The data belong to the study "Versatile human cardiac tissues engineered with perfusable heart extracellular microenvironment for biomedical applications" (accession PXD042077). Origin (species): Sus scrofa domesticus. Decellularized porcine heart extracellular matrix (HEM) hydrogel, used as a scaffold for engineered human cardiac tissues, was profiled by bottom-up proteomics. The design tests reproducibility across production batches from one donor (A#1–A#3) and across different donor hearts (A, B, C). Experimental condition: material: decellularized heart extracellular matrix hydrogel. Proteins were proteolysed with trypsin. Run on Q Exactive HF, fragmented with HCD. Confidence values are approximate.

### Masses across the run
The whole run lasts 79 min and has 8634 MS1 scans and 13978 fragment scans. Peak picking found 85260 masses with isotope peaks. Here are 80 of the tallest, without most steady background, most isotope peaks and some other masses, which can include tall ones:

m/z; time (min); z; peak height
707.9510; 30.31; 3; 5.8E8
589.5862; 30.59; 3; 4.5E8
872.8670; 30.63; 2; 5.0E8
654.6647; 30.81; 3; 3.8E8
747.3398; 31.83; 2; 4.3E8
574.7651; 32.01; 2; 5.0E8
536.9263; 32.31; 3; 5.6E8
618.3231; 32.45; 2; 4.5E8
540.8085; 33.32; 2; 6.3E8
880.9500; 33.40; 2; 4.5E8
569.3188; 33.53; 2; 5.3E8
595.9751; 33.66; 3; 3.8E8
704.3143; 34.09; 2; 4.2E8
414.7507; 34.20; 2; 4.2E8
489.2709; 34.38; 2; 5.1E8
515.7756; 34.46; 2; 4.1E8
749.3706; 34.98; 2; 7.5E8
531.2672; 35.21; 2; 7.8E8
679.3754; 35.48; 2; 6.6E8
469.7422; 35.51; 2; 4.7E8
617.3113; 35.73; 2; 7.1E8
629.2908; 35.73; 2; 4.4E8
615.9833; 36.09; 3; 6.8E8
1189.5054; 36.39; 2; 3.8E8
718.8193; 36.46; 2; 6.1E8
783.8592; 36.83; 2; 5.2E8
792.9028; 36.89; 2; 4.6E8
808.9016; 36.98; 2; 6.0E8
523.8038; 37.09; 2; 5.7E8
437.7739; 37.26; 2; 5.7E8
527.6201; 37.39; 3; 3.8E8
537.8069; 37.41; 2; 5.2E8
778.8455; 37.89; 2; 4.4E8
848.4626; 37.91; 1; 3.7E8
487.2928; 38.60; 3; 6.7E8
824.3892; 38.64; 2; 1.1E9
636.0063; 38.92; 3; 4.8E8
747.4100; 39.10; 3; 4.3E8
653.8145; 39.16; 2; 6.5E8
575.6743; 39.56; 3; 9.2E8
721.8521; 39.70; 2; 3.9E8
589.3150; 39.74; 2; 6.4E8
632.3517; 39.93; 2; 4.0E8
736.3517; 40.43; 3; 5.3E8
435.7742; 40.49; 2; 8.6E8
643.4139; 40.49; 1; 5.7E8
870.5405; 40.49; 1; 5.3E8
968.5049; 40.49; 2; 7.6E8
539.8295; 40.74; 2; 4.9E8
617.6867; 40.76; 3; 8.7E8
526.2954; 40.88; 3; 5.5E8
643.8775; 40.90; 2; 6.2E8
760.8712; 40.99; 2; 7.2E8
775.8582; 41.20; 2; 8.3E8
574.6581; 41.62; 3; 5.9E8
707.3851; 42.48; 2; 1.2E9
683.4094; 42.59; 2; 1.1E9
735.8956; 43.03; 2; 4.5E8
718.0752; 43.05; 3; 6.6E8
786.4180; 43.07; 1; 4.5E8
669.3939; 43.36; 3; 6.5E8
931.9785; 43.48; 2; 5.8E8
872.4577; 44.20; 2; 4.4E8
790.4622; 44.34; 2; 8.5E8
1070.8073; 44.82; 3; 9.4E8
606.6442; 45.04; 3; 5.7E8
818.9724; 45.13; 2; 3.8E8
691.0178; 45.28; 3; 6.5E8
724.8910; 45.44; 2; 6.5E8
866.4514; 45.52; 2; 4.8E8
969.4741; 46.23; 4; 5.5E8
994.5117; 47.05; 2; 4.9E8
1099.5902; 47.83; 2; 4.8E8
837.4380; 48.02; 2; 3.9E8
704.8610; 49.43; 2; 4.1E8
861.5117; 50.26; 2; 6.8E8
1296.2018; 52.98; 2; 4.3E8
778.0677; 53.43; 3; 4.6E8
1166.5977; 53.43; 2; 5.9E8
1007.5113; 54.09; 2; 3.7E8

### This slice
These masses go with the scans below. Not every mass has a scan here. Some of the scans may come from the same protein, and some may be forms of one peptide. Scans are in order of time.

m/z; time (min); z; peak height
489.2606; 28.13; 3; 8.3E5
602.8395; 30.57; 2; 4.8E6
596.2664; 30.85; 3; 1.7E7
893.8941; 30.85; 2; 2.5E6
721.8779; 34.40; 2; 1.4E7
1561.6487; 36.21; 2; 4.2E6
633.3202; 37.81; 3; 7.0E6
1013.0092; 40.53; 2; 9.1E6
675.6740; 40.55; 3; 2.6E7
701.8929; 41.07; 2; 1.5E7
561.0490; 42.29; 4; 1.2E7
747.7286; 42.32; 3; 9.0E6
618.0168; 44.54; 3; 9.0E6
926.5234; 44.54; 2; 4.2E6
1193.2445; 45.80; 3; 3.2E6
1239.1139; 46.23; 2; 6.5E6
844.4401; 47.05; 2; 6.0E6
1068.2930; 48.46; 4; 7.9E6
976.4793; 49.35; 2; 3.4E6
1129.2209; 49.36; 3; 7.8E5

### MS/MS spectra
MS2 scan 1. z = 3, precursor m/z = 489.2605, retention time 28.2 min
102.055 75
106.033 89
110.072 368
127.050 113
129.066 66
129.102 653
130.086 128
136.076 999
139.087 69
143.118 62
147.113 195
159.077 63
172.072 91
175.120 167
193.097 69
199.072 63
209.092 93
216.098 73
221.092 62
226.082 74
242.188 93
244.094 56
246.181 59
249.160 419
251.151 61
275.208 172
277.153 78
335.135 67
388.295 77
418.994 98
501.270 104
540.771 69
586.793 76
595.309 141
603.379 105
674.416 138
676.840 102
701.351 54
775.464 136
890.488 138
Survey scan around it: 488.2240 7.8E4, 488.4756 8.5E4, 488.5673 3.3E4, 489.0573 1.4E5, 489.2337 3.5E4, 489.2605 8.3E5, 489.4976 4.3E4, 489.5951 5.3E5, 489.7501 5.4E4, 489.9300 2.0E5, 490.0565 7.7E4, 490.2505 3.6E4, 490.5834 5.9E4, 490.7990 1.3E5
Annotation: {"147.113": "y1 +K", "275.208": "y2 +K", "603.379": "y5 +SQL", "674.416": "y6 +A", "775.464": "y7 +T", "890.488": "y8 +D", "595.309": "y11^2+ +GNQ", "676.840": "y12^2+ +Y", "277.153": "b2 +IY", "129.102": "y1-H2O", "130.086": "y1-NH3", "586.793": "y11-NH3^2+", "249.160": "a2", "159.077": "internal AS", "172.072": "internal GN", "193.097": "internal YG-CO", "216.098": "internal SQ", "221.092": "internal YG", "244.094": "internal QD", "335.135": "internal YGN", "136.076": "imm Y"}
Candidate sequences: {"IYGNQDTASQLKK": "almost certain, 99%"}
Protein: Inter-alpha-trypsin inhibitor heavy chain H2 (ITIH2, O02668)

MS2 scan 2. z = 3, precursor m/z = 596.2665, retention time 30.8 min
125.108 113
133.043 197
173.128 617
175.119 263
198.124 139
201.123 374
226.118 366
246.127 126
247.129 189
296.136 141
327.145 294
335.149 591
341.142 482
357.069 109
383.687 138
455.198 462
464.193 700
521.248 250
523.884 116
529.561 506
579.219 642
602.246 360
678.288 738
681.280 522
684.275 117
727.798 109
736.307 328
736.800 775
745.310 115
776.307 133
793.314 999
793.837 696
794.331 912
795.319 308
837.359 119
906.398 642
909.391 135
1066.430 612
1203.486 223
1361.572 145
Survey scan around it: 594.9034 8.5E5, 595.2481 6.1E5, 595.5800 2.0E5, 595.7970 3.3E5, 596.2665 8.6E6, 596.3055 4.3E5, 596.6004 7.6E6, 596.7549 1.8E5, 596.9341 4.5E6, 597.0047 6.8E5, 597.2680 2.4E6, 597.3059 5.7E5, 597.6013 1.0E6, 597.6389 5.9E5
Annotation: {"175.119": "y1 +R", "335.149": "y2 +C(cam)", "464.193": "y3 +E", "579.219": "y4 +D", "678.288": "y5 +V", "793.314": "y6 +D", "906.398": "y7 +L", "1066.430": "y8 +C(cam)", "1203.486": "y9 +H", "602.246": "y9^2+", "681.280": "y11^2+ +GT", "745.310": "y12^2+ +Q", "793.837": "y13^2+ +P", "529.561": "y13^3+", "837.359": "y14^2+ +S", "201.123": "b2 +LS", "736.307": "y12-H2O^2+", "736.800": "y12-NH3^2+", "173.128": "a2", "198.124": "internal PQ-CO", "226.118": "internal PQ", "296.136": "internal GTH", "521.248": "internal PQGTH", "133.043": "imm C(cam)"}
Candidate sequences: {"LSPQGTHC(cam)LDVDEC(cam)R": "almost certain, 99%"}
Protein: Latent-transforming growth factor beta-binding protein 4 (A0A480IJJ4)

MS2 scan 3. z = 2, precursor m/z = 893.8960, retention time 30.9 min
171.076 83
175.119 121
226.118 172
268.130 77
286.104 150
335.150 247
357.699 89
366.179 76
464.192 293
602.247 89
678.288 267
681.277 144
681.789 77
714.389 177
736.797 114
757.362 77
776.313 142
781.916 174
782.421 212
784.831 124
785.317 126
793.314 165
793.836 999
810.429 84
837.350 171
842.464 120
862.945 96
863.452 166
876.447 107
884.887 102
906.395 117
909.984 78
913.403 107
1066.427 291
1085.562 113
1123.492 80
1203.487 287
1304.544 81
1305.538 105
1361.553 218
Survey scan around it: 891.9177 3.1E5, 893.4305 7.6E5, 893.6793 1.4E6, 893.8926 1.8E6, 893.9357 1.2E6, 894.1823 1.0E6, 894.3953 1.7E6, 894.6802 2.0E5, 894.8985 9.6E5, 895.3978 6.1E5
Same neutral mass as scan 2, in a different charge state and at about the same time. Recurring here: that scan's y6, y7, y8, y9, y9^2+, y11^2+, y13^2+ and y14^2+.
Annotation: {"175.119": "y1 +R", "335.150": "y2 +C(cam)", "464.192": "y3 +E", "678.288": "y5 +VD", "793.314": "y6 +D", "906.395": "y7 +L", "1066.427": "y8 +C(cam)", "1203.487": "y9 +H", "602.247": "y9^2+", "1304.544": "y10 +T", "1361.553": "y11 +G", "681.277": "y11^2+", "793.836": "y13^2+ +PQ", "837.350": "y14^2+ +S", "736.797": "y12-NH3^2+", "784.831": "y13-H2O^2+", "785.317": "y13-NH3^2+", "884.887": "prec-H2O^2+", "226.118": "internal PQ", "1305.538": "y10 iso1"}
Candidate sequences: {"LSPQGTHC(cam)LDVDEC(cam)R": "almost certain, 99%"}
Protein: Latent-transforming growth factor beta-binding protein 4 (A0A480IJJ4)

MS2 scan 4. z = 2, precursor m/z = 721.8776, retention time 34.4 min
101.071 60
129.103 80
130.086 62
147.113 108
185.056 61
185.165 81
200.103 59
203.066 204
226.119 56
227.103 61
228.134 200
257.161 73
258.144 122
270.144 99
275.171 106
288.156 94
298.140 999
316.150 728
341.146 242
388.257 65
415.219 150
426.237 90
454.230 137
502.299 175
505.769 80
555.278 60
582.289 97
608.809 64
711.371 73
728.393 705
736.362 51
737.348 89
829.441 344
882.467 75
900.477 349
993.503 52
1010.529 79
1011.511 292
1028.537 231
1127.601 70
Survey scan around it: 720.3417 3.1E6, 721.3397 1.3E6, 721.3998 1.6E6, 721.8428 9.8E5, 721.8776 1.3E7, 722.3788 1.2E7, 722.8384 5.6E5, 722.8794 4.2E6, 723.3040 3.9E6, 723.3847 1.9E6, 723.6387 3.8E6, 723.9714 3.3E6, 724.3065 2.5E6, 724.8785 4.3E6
Annotation: {"147.113": "y1 +K", "275.171": "y2 +Q", "388.257": "y3 +I", "502.299": "y4 +N", "728.393": "y6 +PE", "829.441": "y7 +T", "900.477": "y8 +A", "1028.537": "y9 +Q", "1127.601": "y10 +V", "203.066": "b2 +DS", "316.150": "b3 +L", "415.219": "b4 +V", "129.103": "y1-H2O", "130.086": "y1-NH3", "257.161": "y2-H2O", "258.144": "y2-NH3", "711.371": "y6-NH3", "882.467": "y8-H2O", "1010.529": "y9-H2O", "1011.511": "y9-NH3", "505.769": "y9-H2O^2+", "185.056": "b2-H2O", "298.140": "b3-H2O", "288.156": "a3", "200.103": "internal QA", "227.103": "internal PE", "228.134": "internal VQ", "270.144": "internal ATP", "341.146": "internal PEN", "454.230": "internal PENI", "582.289": "internal PENIQ", "101.071": "imm Q"}
Candidate sequences: {"DSLVQATPENIQK": "almost certain, 99%"}
Protein: Inter-alpha-trypsin inhibitor heavy chain H3 (ITIH3, A0A8D1VC03)

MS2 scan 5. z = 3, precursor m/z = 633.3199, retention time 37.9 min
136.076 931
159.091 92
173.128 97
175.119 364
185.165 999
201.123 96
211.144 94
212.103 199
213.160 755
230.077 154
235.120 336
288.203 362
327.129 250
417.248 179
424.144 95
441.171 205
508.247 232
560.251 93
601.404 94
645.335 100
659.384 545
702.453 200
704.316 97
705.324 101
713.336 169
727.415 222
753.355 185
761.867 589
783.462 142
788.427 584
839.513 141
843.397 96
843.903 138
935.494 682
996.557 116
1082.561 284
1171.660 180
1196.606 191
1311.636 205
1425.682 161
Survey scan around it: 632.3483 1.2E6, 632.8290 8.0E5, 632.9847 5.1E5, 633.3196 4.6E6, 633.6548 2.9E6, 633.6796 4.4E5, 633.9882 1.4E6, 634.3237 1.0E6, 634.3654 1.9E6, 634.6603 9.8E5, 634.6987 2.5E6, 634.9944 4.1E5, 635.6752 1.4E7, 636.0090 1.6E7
Annotation: no assignments
Candidate sequences: no peptide assigned

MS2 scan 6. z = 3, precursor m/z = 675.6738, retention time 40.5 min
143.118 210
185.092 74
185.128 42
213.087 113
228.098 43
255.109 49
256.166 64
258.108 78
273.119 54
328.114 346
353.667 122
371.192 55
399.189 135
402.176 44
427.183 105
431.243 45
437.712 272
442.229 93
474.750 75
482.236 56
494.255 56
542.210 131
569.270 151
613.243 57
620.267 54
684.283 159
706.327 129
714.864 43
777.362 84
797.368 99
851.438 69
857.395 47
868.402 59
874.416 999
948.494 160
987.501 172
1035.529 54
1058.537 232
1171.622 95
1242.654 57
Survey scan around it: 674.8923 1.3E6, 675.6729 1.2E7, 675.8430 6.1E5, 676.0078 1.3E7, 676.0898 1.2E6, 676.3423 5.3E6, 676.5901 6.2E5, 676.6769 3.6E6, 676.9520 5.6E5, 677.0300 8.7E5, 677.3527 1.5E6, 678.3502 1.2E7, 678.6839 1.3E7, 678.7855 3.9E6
Annotation: {"482.236": "y4", "569.270": "y5 +S", "706.327": "y6 +H", "353.667": "y6^2+", "777.362": "y7 +A", "874.416": "y8 +P", "437.712": "y8^2+", "987.501": "y9 +L", "494.255": "y9^2+", "1058.537": "y10 +A", "1171.622": "y11 +L", "1242.654": "y12 +A", "714.864": "y14^2+ +DA", "857.395": "y8-NH3", "143.118": "a2", "185.092": "internal PD-CO", "185.128": "internal AL", "213.087": "internal PD", "256.166": "internal AAL", "258.108": "internal DAA", "328.114": "internal PDD", "371.192": "internal DAAL", "427.183": "internal PDDV", "542.210": "internal PDDVD", "613.243": "internal PDDVDA"}
Candidate sequences: {"GIPDDVDAALALPAHSYSGR": "almost certain, 99%"}
Protein: Vitronectin (VTN, P48819)

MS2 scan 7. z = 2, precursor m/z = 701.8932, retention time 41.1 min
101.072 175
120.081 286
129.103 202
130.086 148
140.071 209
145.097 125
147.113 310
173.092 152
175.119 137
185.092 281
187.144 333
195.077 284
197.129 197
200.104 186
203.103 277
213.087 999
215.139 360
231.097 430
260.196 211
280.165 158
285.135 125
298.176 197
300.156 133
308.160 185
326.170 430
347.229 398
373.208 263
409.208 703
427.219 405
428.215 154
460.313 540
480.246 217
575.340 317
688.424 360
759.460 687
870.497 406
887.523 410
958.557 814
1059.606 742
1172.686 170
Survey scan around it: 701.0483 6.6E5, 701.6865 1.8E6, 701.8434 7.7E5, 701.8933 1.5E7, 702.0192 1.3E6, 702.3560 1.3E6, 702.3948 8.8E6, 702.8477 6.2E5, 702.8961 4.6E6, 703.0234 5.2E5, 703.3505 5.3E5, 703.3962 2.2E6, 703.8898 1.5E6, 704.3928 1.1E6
Annotation: {"147.113": "y1 +K", "260.196": "y2 +L", "347.229": "y3 +S", "460.313": "y4 +L", "575.340": "y5 +D", "688.424": "y6 +L", "759.460": "y7 +A", "887.523": "y8 +Q", "958.557": "y9 +A", "1059.606": "y10 +T", "1172.686": "y11 +L", "231.097": "b2 +ET", "129.103": "y1-H2O", "130.086": "y1-NH3", "870.497": "y8-NH3", "213.087": "b2-H2O", "326.170": "b3-H2O", "427.219": "b4-H2O", "203.103": "a2", "145.097": "internal TA-CO", "173.092": "internal TA", "187.144": "internal TL-CO", "197.129": "internal TL-H2O", "200.104": "internal AQ", "215.139": "internal TL", "300.156": "internal ALD", "428.215": "internal QALD", "101.072": "imm Q"}
Candidate sequences: {"ETLTAQALDLSLK": "almost certain, 99%"}
Protein: Inter-alpha-trypsin inhibitor heavy chain H3 (ITIH3, A0A8D1VC03)

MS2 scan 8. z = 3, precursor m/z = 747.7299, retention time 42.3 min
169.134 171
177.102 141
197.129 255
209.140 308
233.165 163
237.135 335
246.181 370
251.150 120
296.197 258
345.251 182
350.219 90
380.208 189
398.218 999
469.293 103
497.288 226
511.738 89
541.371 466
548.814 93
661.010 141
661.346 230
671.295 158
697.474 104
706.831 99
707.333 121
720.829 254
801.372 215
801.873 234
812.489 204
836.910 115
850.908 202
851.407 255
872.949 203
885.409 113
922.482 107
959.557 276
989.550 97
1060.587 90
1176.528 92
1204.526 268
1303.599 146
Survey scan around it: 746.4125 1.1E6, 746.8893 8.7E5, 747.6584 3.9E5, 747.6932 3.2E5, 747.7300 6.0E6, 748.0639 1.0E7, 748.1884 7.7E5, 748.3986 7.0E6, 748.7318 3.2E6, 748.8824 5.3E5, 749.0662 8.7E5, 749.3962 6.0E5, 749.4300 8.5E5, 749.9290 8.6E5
Annotation: {"246.181": "y2 +VK", "345.251": "y3 +V", "541.371": "y5 +PV", "812.489": "y8 +DGV", "959.557": "y9 +F", "548.814": "y10^2+ +H", "872.949": "y16^2+", "922.482": "y17^2+ +V", "661.010": "y18^3+ +H", "398.218": "b3 +FLH", "497.288": "b4 +V", "801.372": "b14^2+", "850.908": "b15^2+ +V", "380.208": "b3-H2O", "233.165": "a2", "469.293": "a4", "169.134": "internal VP-CO", "197.129": "internal VP", "209.140": "internal HV-CO", "237.135": "internal HV", "251.150": "internal LH", "296.197": "internal VPV", "350.219": "internal LHV", "661.346": "y18^3+ iso1", "801.873": "b14^2+ iso1", "851.407": "b15^2+ iso1"}
Candidate sequences: {"FLHVLDTFDGHFDGVPVVVK": "almost certain, 99%"}
Protein: Inter-alpha-trypsin inhibitor heavy chain H2 (ITIH2, O02668)

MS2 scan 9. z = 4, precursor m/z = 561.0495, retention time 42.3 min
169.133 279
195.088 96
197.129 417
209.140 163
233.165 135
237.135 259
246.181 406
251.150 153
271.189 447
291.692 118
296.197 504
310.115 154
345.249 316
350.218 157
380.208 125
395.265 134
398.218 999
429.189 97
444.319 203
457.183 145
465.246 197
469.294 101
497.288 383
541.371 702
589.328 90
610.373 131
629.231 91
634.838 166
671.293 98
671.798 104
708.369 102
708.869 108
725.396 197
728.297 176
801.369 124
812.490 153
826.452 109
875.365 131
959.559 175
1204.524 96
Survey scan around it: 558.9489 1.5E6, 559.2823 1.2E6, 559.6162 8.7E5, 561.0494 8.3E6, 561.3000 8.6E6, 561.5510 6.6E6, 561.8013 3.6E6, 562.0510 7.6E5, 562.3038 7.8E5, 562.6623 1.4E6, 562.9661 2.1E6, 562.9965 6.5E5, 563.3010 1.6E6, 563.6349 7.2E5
The same neutral mass as scan 8, in a different charge state and at about the same time. Recurring here: that scan's b3, b4, b14^2+, y2, y3, y5, y8 and y9.
Annotation: {"246.181": "y2 +VK", "345.249": "y3 +V", "444.319": "y4 +V", "541.371": "y5 +P", "271.189": "y5^2+", "812.490": "y8 +DGV", "959.559": "y9 +F", "634.838": "y12^2+ +DGH", "708.369": "y13^2+ +F", "398.218": "b3 +FLH", "497.288": "b4 +V", "610.373": "b5 +L", "725.396": "b6 +D", "826.452": "b7 +T", "801.369": "b14^2+", "380.208": "b3-H2O", "233.165": "a2", "469.294": "a4", "169.133": "internal VP-CO", "195.088": "internal GH", "197.129": "internal VP", "209.140": "internal HV-CO", "237.135": "internal HV", "251.150": "internal LH", "296.197": "internal VPV", "310.115": "internal DGH", "350.218": "internal LHV", "395.265": "internal VPVV", "457.183": "internal FDGH", "465.246": "internal HVLD", "708.869": "y13^2+ iso1"}
Candidate sequences: {"FLHVLDTFDGHFDGVPVVVK": "almost certain, 99%"}
Protein: Inter-alpha-trypsin inhibitor heavy chain H2 (ITIH2, O02668)

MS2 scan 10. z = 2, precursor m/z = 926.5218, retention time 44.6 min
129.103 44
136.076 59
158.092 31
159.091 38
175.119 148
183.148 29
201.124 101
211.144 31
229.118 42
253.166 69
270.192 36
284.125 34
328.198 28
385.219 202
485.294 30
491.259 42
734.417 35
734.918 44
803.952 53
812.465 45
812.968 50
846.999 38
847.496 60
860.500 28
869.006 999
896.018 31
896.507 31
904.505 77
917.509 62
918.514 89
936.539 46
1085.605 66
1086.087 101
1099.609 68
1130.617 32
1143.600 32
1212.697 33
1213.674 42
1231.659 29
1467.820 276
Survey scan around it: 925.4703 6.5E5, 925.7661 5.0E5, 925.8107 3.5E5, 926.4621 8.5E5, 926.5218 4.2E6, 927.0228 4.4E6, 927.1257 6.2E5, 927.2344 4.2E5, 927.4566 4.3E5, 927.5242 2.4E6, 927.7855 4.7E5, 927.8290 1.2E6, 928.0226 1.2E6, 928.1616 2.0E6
Annotation: {"175.119": "y1 +R", "1099.609": "y9", "1212.697": "y10 +L", "1467.820": "y13 +PGT", "734.417": "y13^2+", "812.465": "y14^2+ +R", "869.006": "y15^2+ +L", "229.118": "b2 +DL", "385.219": "b3 +R", "1130.617": "b10", "1231.659": "b11 +T", "158.092": "y1-NH3", "270.192": "y2-H2O", "328.198": "y3-NH3", "491.259": "y4-NH3", "803.952": "y14-NH3^2+", "860.500": "y15-NH3^2+", "201.124": "a2", "917.509": "prec-H2O^2+", "136.076": "imm Y", "734.918": "y13^2+ iso1", "812.968": "y14^2+ iso1"}
Candidate sequences: {"DLRPGTLYTLTLYGLR": "almost certain, 99%"}
Protein: Tenascin XB (TNXB, K7GRK7)

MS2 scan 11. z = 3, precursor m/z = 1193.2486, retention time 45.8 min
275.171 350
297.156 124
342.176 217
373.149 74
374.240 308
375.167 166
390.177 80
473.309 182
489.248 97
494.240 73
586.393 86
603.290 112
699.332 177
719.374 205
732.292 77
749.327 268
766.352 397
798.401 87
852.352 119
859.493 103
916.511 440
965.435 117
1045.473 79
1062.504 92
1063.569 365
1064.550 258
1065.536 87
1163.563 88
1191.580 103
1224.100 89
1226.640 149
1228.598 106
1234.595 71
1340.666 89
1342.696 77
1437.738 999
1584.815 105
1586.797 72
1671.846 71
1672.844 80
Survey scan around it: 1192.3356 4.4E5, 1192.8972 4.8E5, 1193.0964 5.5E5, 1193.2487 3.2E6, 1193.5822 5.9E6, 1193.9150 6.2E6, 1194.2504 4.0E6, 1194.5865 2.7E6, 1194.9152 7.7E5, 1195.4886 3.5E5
Annotation: {"275.171": "y3 +AGK", "374.240": "y4 +V", "473.309": "y5 +V", "586.393": "y6 +I", "859.493": "y9 +GSE", "916.511": "y10 +G", "1063.569": "y11 +F", "1226.640": "y12 +Y", "1340.666": "y13 +N", "1437.738": "y14 +P", "719.374": "y14^2+", "1584.815": "y15 +F", "1671.846": "y16 +S", "342.176": "b3 +NVQ", "489.248": "b4 +F", "603.290": "b5 +N", "766.352": "b6 +Y", "1062.504": "b9 +PQA", "749.327": "b6-NH3", "1045.473": "b9-NH3", "297.156": "internal PQA", "375.167": "internal NYP", "390.177": "internal QFN", "1672.844": "y16 iso1"}
Candidate sequences: {"NVQFNYPQASVTDVTQNSFPNYFGGSEIVVAGK": "almost certain, 99%"}
Protein: Inter-alpha-trypsin inhibitor heavy chain H2 (ITIH2, O02668)

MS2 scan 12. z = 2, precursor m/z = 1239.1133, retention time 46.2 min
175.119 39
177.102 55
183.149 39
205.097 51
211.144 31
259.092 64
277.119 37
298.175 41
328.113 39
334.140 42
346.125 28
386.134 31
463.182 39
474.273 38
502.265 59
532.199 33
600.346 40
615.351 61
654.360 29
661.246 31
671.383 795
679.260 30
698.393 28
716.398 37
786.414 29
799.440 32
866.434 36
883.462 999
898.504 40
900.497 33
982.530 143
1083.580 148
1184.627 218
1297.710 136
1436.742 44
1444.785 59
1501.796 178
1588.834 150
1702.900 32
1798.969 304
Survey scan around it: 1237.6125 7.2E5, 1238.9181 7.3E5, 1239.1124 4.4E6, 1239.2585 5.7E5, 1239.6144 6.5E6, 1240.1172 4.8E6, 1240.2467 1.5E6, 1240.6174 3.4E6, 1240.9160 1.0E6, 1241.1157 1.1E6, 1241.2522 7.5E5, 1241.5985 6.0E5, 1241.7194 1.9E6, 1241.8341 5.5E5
Annotation: {"175.119": "y1 +R", "671.383": "y6", "786.414": "y7 +D", "883.462": "y8 +P", "982.530": "y9 +V", "1083.580": "y10 +T", "1184.627": "y11 +T", "1297.710": "y12 +L", "1444.785": "y13 +F", "1501.796": "y14 +G", "1588.834": "y15 +S", "1798.969": "y17 +PL", "205.097": "b2 +GF", "334.140": "b3 +E", "463.182": "b4 +E", "679.260": "b6 +SE", "654.360": "y6-NH3", "866.434": "y8-NH3", "532.199": "b5-H2O", "661.246": "b6-H2O", "177.102": "a2", "183.149": "internal PL-CO", "211.144": "internal PL", "259.092": "internal EE", "277.119": "internal FE", "298.175": "internal PLS", "328.113": "internal EES-H2O", "346.125": "internal EES", "502.265": "internal PLSGF", "615.351": "internal PLSGFL"}
Candidate sequences: {"GFEESEPLSGFLTTVPDGPTQLR": "almost certain, 99%"}
Protein: Tenascin XB (TNXB, K7GRK7)

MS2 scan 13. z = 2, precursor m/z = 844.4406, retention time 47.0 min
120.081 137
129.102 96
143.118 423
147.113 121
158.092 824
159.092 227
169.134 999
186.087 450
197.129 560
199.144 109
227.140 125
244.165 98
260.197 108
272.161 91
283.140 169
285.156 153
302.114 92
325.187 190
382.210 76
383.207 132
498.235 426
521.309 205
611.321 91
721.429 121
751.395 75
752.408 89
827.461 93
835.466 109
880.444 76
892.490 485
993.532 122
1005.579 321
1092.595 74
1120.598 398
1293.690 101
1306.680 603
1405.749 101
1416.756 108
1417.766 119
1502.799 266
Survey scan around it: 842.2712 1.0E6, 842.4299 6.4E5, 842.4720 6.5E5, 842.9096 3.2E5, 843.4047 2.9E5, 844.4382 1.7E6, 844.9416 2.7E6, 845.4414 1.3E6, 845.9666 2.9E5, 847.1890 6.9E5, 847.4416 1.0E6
Annotation: {"147.113": "y1 +K", "260.197": "y2 +L", "521.309": "y4 +NF", "721.429": "y6 +SL", "835.466": "y7 +N", "892.490": "y8 +G", "1005.579": "y9 +L", "1120.598": "y10 +D", "1306.680": "y11 +W", "1405.749": "y12 +V", "1502.799": "y13 +P", "186.087": "b2 +(cam)-GA", "283.140": "b3 +P", "382.210": "b4 +V", "129.102": "y1-H2O", "158.092": "a2", "169.134": "internal PV-CO", "197.129": "internal PV", "285.156": "internal LGN", "302.114": "internal WD", "383.207": "internal PVW", "498.235": "internal PVWD", "611.321": "internal PVWDL", "120.081": "imm F", "159.092": "imm W"}
Candidate sequences: {"(cam)-GAPVWDLGNSLNFLK": "more likely than not, 70%"}
Protein: Sulfhydryl oxidase (A0A8D0YZU2), if the peptide is right

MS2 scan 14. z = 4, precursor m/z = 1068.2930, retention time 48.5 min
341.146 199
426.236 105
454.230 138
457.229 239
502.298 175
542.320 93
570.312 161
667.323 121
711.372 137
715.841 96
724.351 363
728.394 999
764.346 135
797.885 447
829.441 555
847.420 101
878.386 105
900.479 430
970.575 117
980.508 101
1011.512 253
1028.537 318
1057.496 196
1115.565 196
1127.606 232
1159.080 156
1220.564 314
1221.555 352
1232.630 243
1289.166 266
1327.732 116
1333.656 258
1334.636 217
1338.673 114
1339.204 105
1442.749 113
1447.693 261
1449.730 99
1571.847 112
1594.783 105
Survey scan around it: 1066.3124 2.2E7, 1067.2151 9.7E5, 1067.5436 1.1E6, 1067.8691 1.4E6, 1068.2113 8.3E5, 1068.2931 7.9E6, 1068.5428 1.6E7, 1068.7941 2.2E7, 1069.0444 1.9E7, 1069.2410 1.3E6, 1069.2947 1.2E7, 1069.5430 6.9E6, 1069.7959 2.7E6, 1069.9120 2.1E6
Compared with scan 4, the neutral mass is about 2827.40 Da heavier. Shared peaks include scan 4's y4, y6, y7, y8, y9 and y10.
Annotation: {"502.298": "y4", "728.394": "y6 +PE", "829.441": "y7 +T", "900.479": "y8 +A", "1028.537": "y9 +Q", "1127.606": "y10 +V", "1327.732": "y12 +SL", "1442.749": "y13 +D", "1115.565": "y20^2+", "1159.080": "y21^2+ +S", "1232.630": "y22^2+ +F", "1289.166": "y23^2+ +L", "457.229": "b4", "570.312": "b5 +I", "1057.496": "b9", "1220.564": "b10 +Y", "1333.656": "b11 +L", "667.323": "b11^2+", "1447.693": "b12 +N", "724.351": "b12^2+", "797.885": "b13^2+ +F", "847.420": "b14^2+ +V", "711.372": "y6-NH3", "1011.512": "y9-NH3", "715.841": "b12-NH3^2+", "542.320": "a5", "341.146": "internal PEN", "454.230": "internal PENI"}
Candidate sequences: {"ILDDIKEDDYLNFVLFSGDVTTWKDSLVQATPENIQK": "almost certain, 99%"}
Protein: Inter-alpha-trypsin inhibitor heavy chain H3 (ITIH3, A0A8D1VC03)

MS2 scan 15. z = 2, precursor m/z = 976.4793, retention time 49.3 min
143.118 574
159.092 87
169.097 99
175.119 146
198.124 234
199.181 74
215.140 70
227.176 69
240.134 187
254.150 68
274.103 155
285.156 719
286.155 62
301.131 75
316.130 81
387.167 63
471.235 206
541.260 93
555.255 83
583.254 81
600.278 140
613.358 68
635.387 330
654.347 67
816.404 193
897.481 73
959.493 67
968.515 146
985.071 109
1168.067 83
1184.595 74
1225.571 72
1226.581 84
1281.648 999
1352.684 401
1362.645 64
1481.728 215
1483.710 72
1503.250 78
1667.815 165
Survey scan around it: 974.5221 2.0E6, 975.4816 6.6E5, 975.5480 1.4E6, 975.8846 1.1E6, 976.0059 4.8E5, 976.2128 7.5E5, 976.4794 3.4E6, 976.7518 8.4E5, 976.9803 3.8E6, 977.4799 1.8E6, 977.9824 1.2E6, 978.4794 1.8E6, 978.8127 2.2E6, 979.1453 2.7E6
Annotation: {"175.119": "y1 +R", "635.387": "y5", "897.481": "y7 +FD", "968.515": "y8 +A", "1184.595": "y10 +SE", "1281.648": "y11 +P", "1352.684": "y12 +A", "1481.728": "y13 +E", "1667.815": "y14 +W", "285.156": "b2 +(cam)-LN", "471.235": "b3 +W", "600.278": "b4 +E", "583.254": "b4-NH3", "143.118": "a1", "169.097": "internal AP", "199.181": "internal LL-CO", "227.176": "internal LL", "301.131": "internal NW", "316.130": "internal WE", "387.167": "internal WEA", "159.092": "imm W"}
Candidate sequences: {"(cam)-LNWEAPSEAFDSFLLR": "more likely than not, 65%"}
Protein: Tenascin XB (TNXB, K7GRK7), if the peptide is right

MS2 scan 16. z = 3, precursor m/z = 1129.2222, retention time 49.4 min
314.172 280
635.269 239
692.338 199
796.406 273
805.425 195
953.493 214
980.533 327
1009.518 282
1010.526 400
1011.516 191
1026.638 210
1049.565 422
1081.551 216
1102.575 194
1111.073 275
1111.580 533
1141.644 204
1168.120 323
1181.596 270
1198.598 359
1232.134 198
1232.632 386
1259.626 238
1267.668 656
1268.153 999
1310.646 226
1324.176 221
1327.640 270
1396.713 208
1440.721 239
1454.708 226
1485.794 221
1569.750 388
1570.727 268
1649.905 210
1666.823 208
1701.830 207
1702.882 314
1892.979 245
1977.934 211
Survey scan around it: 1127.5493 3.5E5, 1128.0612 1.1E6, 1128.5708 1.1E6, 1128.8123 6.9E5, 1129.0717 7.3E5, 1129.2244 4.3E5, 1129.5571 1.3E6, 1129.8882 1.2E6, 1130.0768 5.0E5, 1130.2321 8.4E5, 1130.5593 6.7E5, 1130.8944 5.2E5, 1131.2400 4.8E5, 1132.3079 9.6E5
Annotation: {"796.406": "y7", "980.533": "y9 +AL", "1111.580": "y10 +M", "1198.598": "y11 +S", "1327.640": "y12 +E", "1440.721": "y13 +L", "1701.830": "y15 +NF", "692.338": "b5", "805.425": "b6 +L", "1009.518": "b8 +GF", "1570.727": "b27^2+", "1666.823": "b14-H2O", "314.172": "internal ALE"}
Candidate sequences: {"(cam)-FPLYNLGFGNNLNYNFLESMALENHGLAR": "less likely, 35%"}
Protein: Inter-alpha-trypsin inhibitor heavy chain H3 (ITIH3, A0A8D1VC03), if the peptide is right

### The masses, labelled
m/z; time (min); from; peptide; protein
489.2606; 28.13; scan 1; IYGNQDTASQLKK; ITIH2
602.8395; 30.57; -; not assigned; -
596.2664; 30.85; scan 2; LSPQGTHC(cam)LDVDEC(cam)R; Latent-transforming growth factor beta-binding protein 4 (A0A480IJJ4)
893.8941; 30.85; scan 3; LSPQGTHC(cam)LDVDEC(cam)R; Latent-transforming growth factor beta-binding protein 4 (A0A480IJJ4)
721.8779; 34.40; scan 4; DSLVQATPENIQK; ITIH3
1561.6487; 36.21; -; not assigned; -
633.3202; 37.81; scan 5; not assigned; -
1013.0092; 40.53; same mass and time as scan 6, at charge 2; GIPDDVDAALALPAHSYSGR; VTN
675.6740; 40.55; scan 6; GIPDDVDAALALPAHSYSGR; VTN
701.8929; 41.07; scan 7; ETLTAQALDLSLK; ITIH3
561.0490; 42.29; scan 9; FLHVLDTFDGHFDGVPVVVK; ITIH2
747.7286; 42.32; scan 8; FLHVLDTFDGHFDGVPVVVK; ITIH2
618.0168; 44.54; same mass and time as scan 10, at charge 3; DLRPGTLYTLTLYGLR; TNXB
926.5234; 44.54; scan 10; DLRPGTLYTLTLYGLR; TNXB
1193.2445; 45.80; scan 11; NVQFNYPQASVTDVTQNSFPNYFGGSEIVVAGK; ITIH2
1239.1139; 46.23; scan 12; GFEESEPLSGFLTTVPDGPTQLR; TNXB
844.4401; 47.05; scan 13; (cam)-GAPVWDLGNSLNFLK (uncertain); Sulfhydryl oxidase (A0A8D0YZU2), if the peptide is right
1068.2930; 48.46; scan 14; ILDDIKEDDYLNFVLFSGDVTTWKDSLVQATPENIQK; ITIH3
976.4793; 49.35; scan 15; (cam)-LNWEAPSEAFDSFLLR (uncertain); TNXB, if the peptide is right
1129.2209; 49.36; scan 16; (cam)-FPLYNLGFGNNLNYNFLESMALENHGLAR (only a guess); ITIH3, if the peptide is right

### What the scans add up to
- Scans 1, 8, 9 and 11: 3 peptides of Inter-alpha-trypsin inhibitor heavy chain H2 (ITIH2, O02668). These scans cover residues 212-231, 465-477 and 489-521 of its 935 residues.
- Scans 4, 7 and 14: 3 peptides of Inter-alpha-trypsin inhibitor heavy chain H3 (ITIH3, A0A8D1VC03). These scans cover residues 310-346 and 579-591 of its 908 residues. Scan 16 may belong here too.
- Scans 10 and 12: 2 peptides of Tenascin XB (TNXB, K7GRK7). These scans cover residues 3755-3770 and 3863-3885 of its 4277 residues. Scan 15 may belong here too.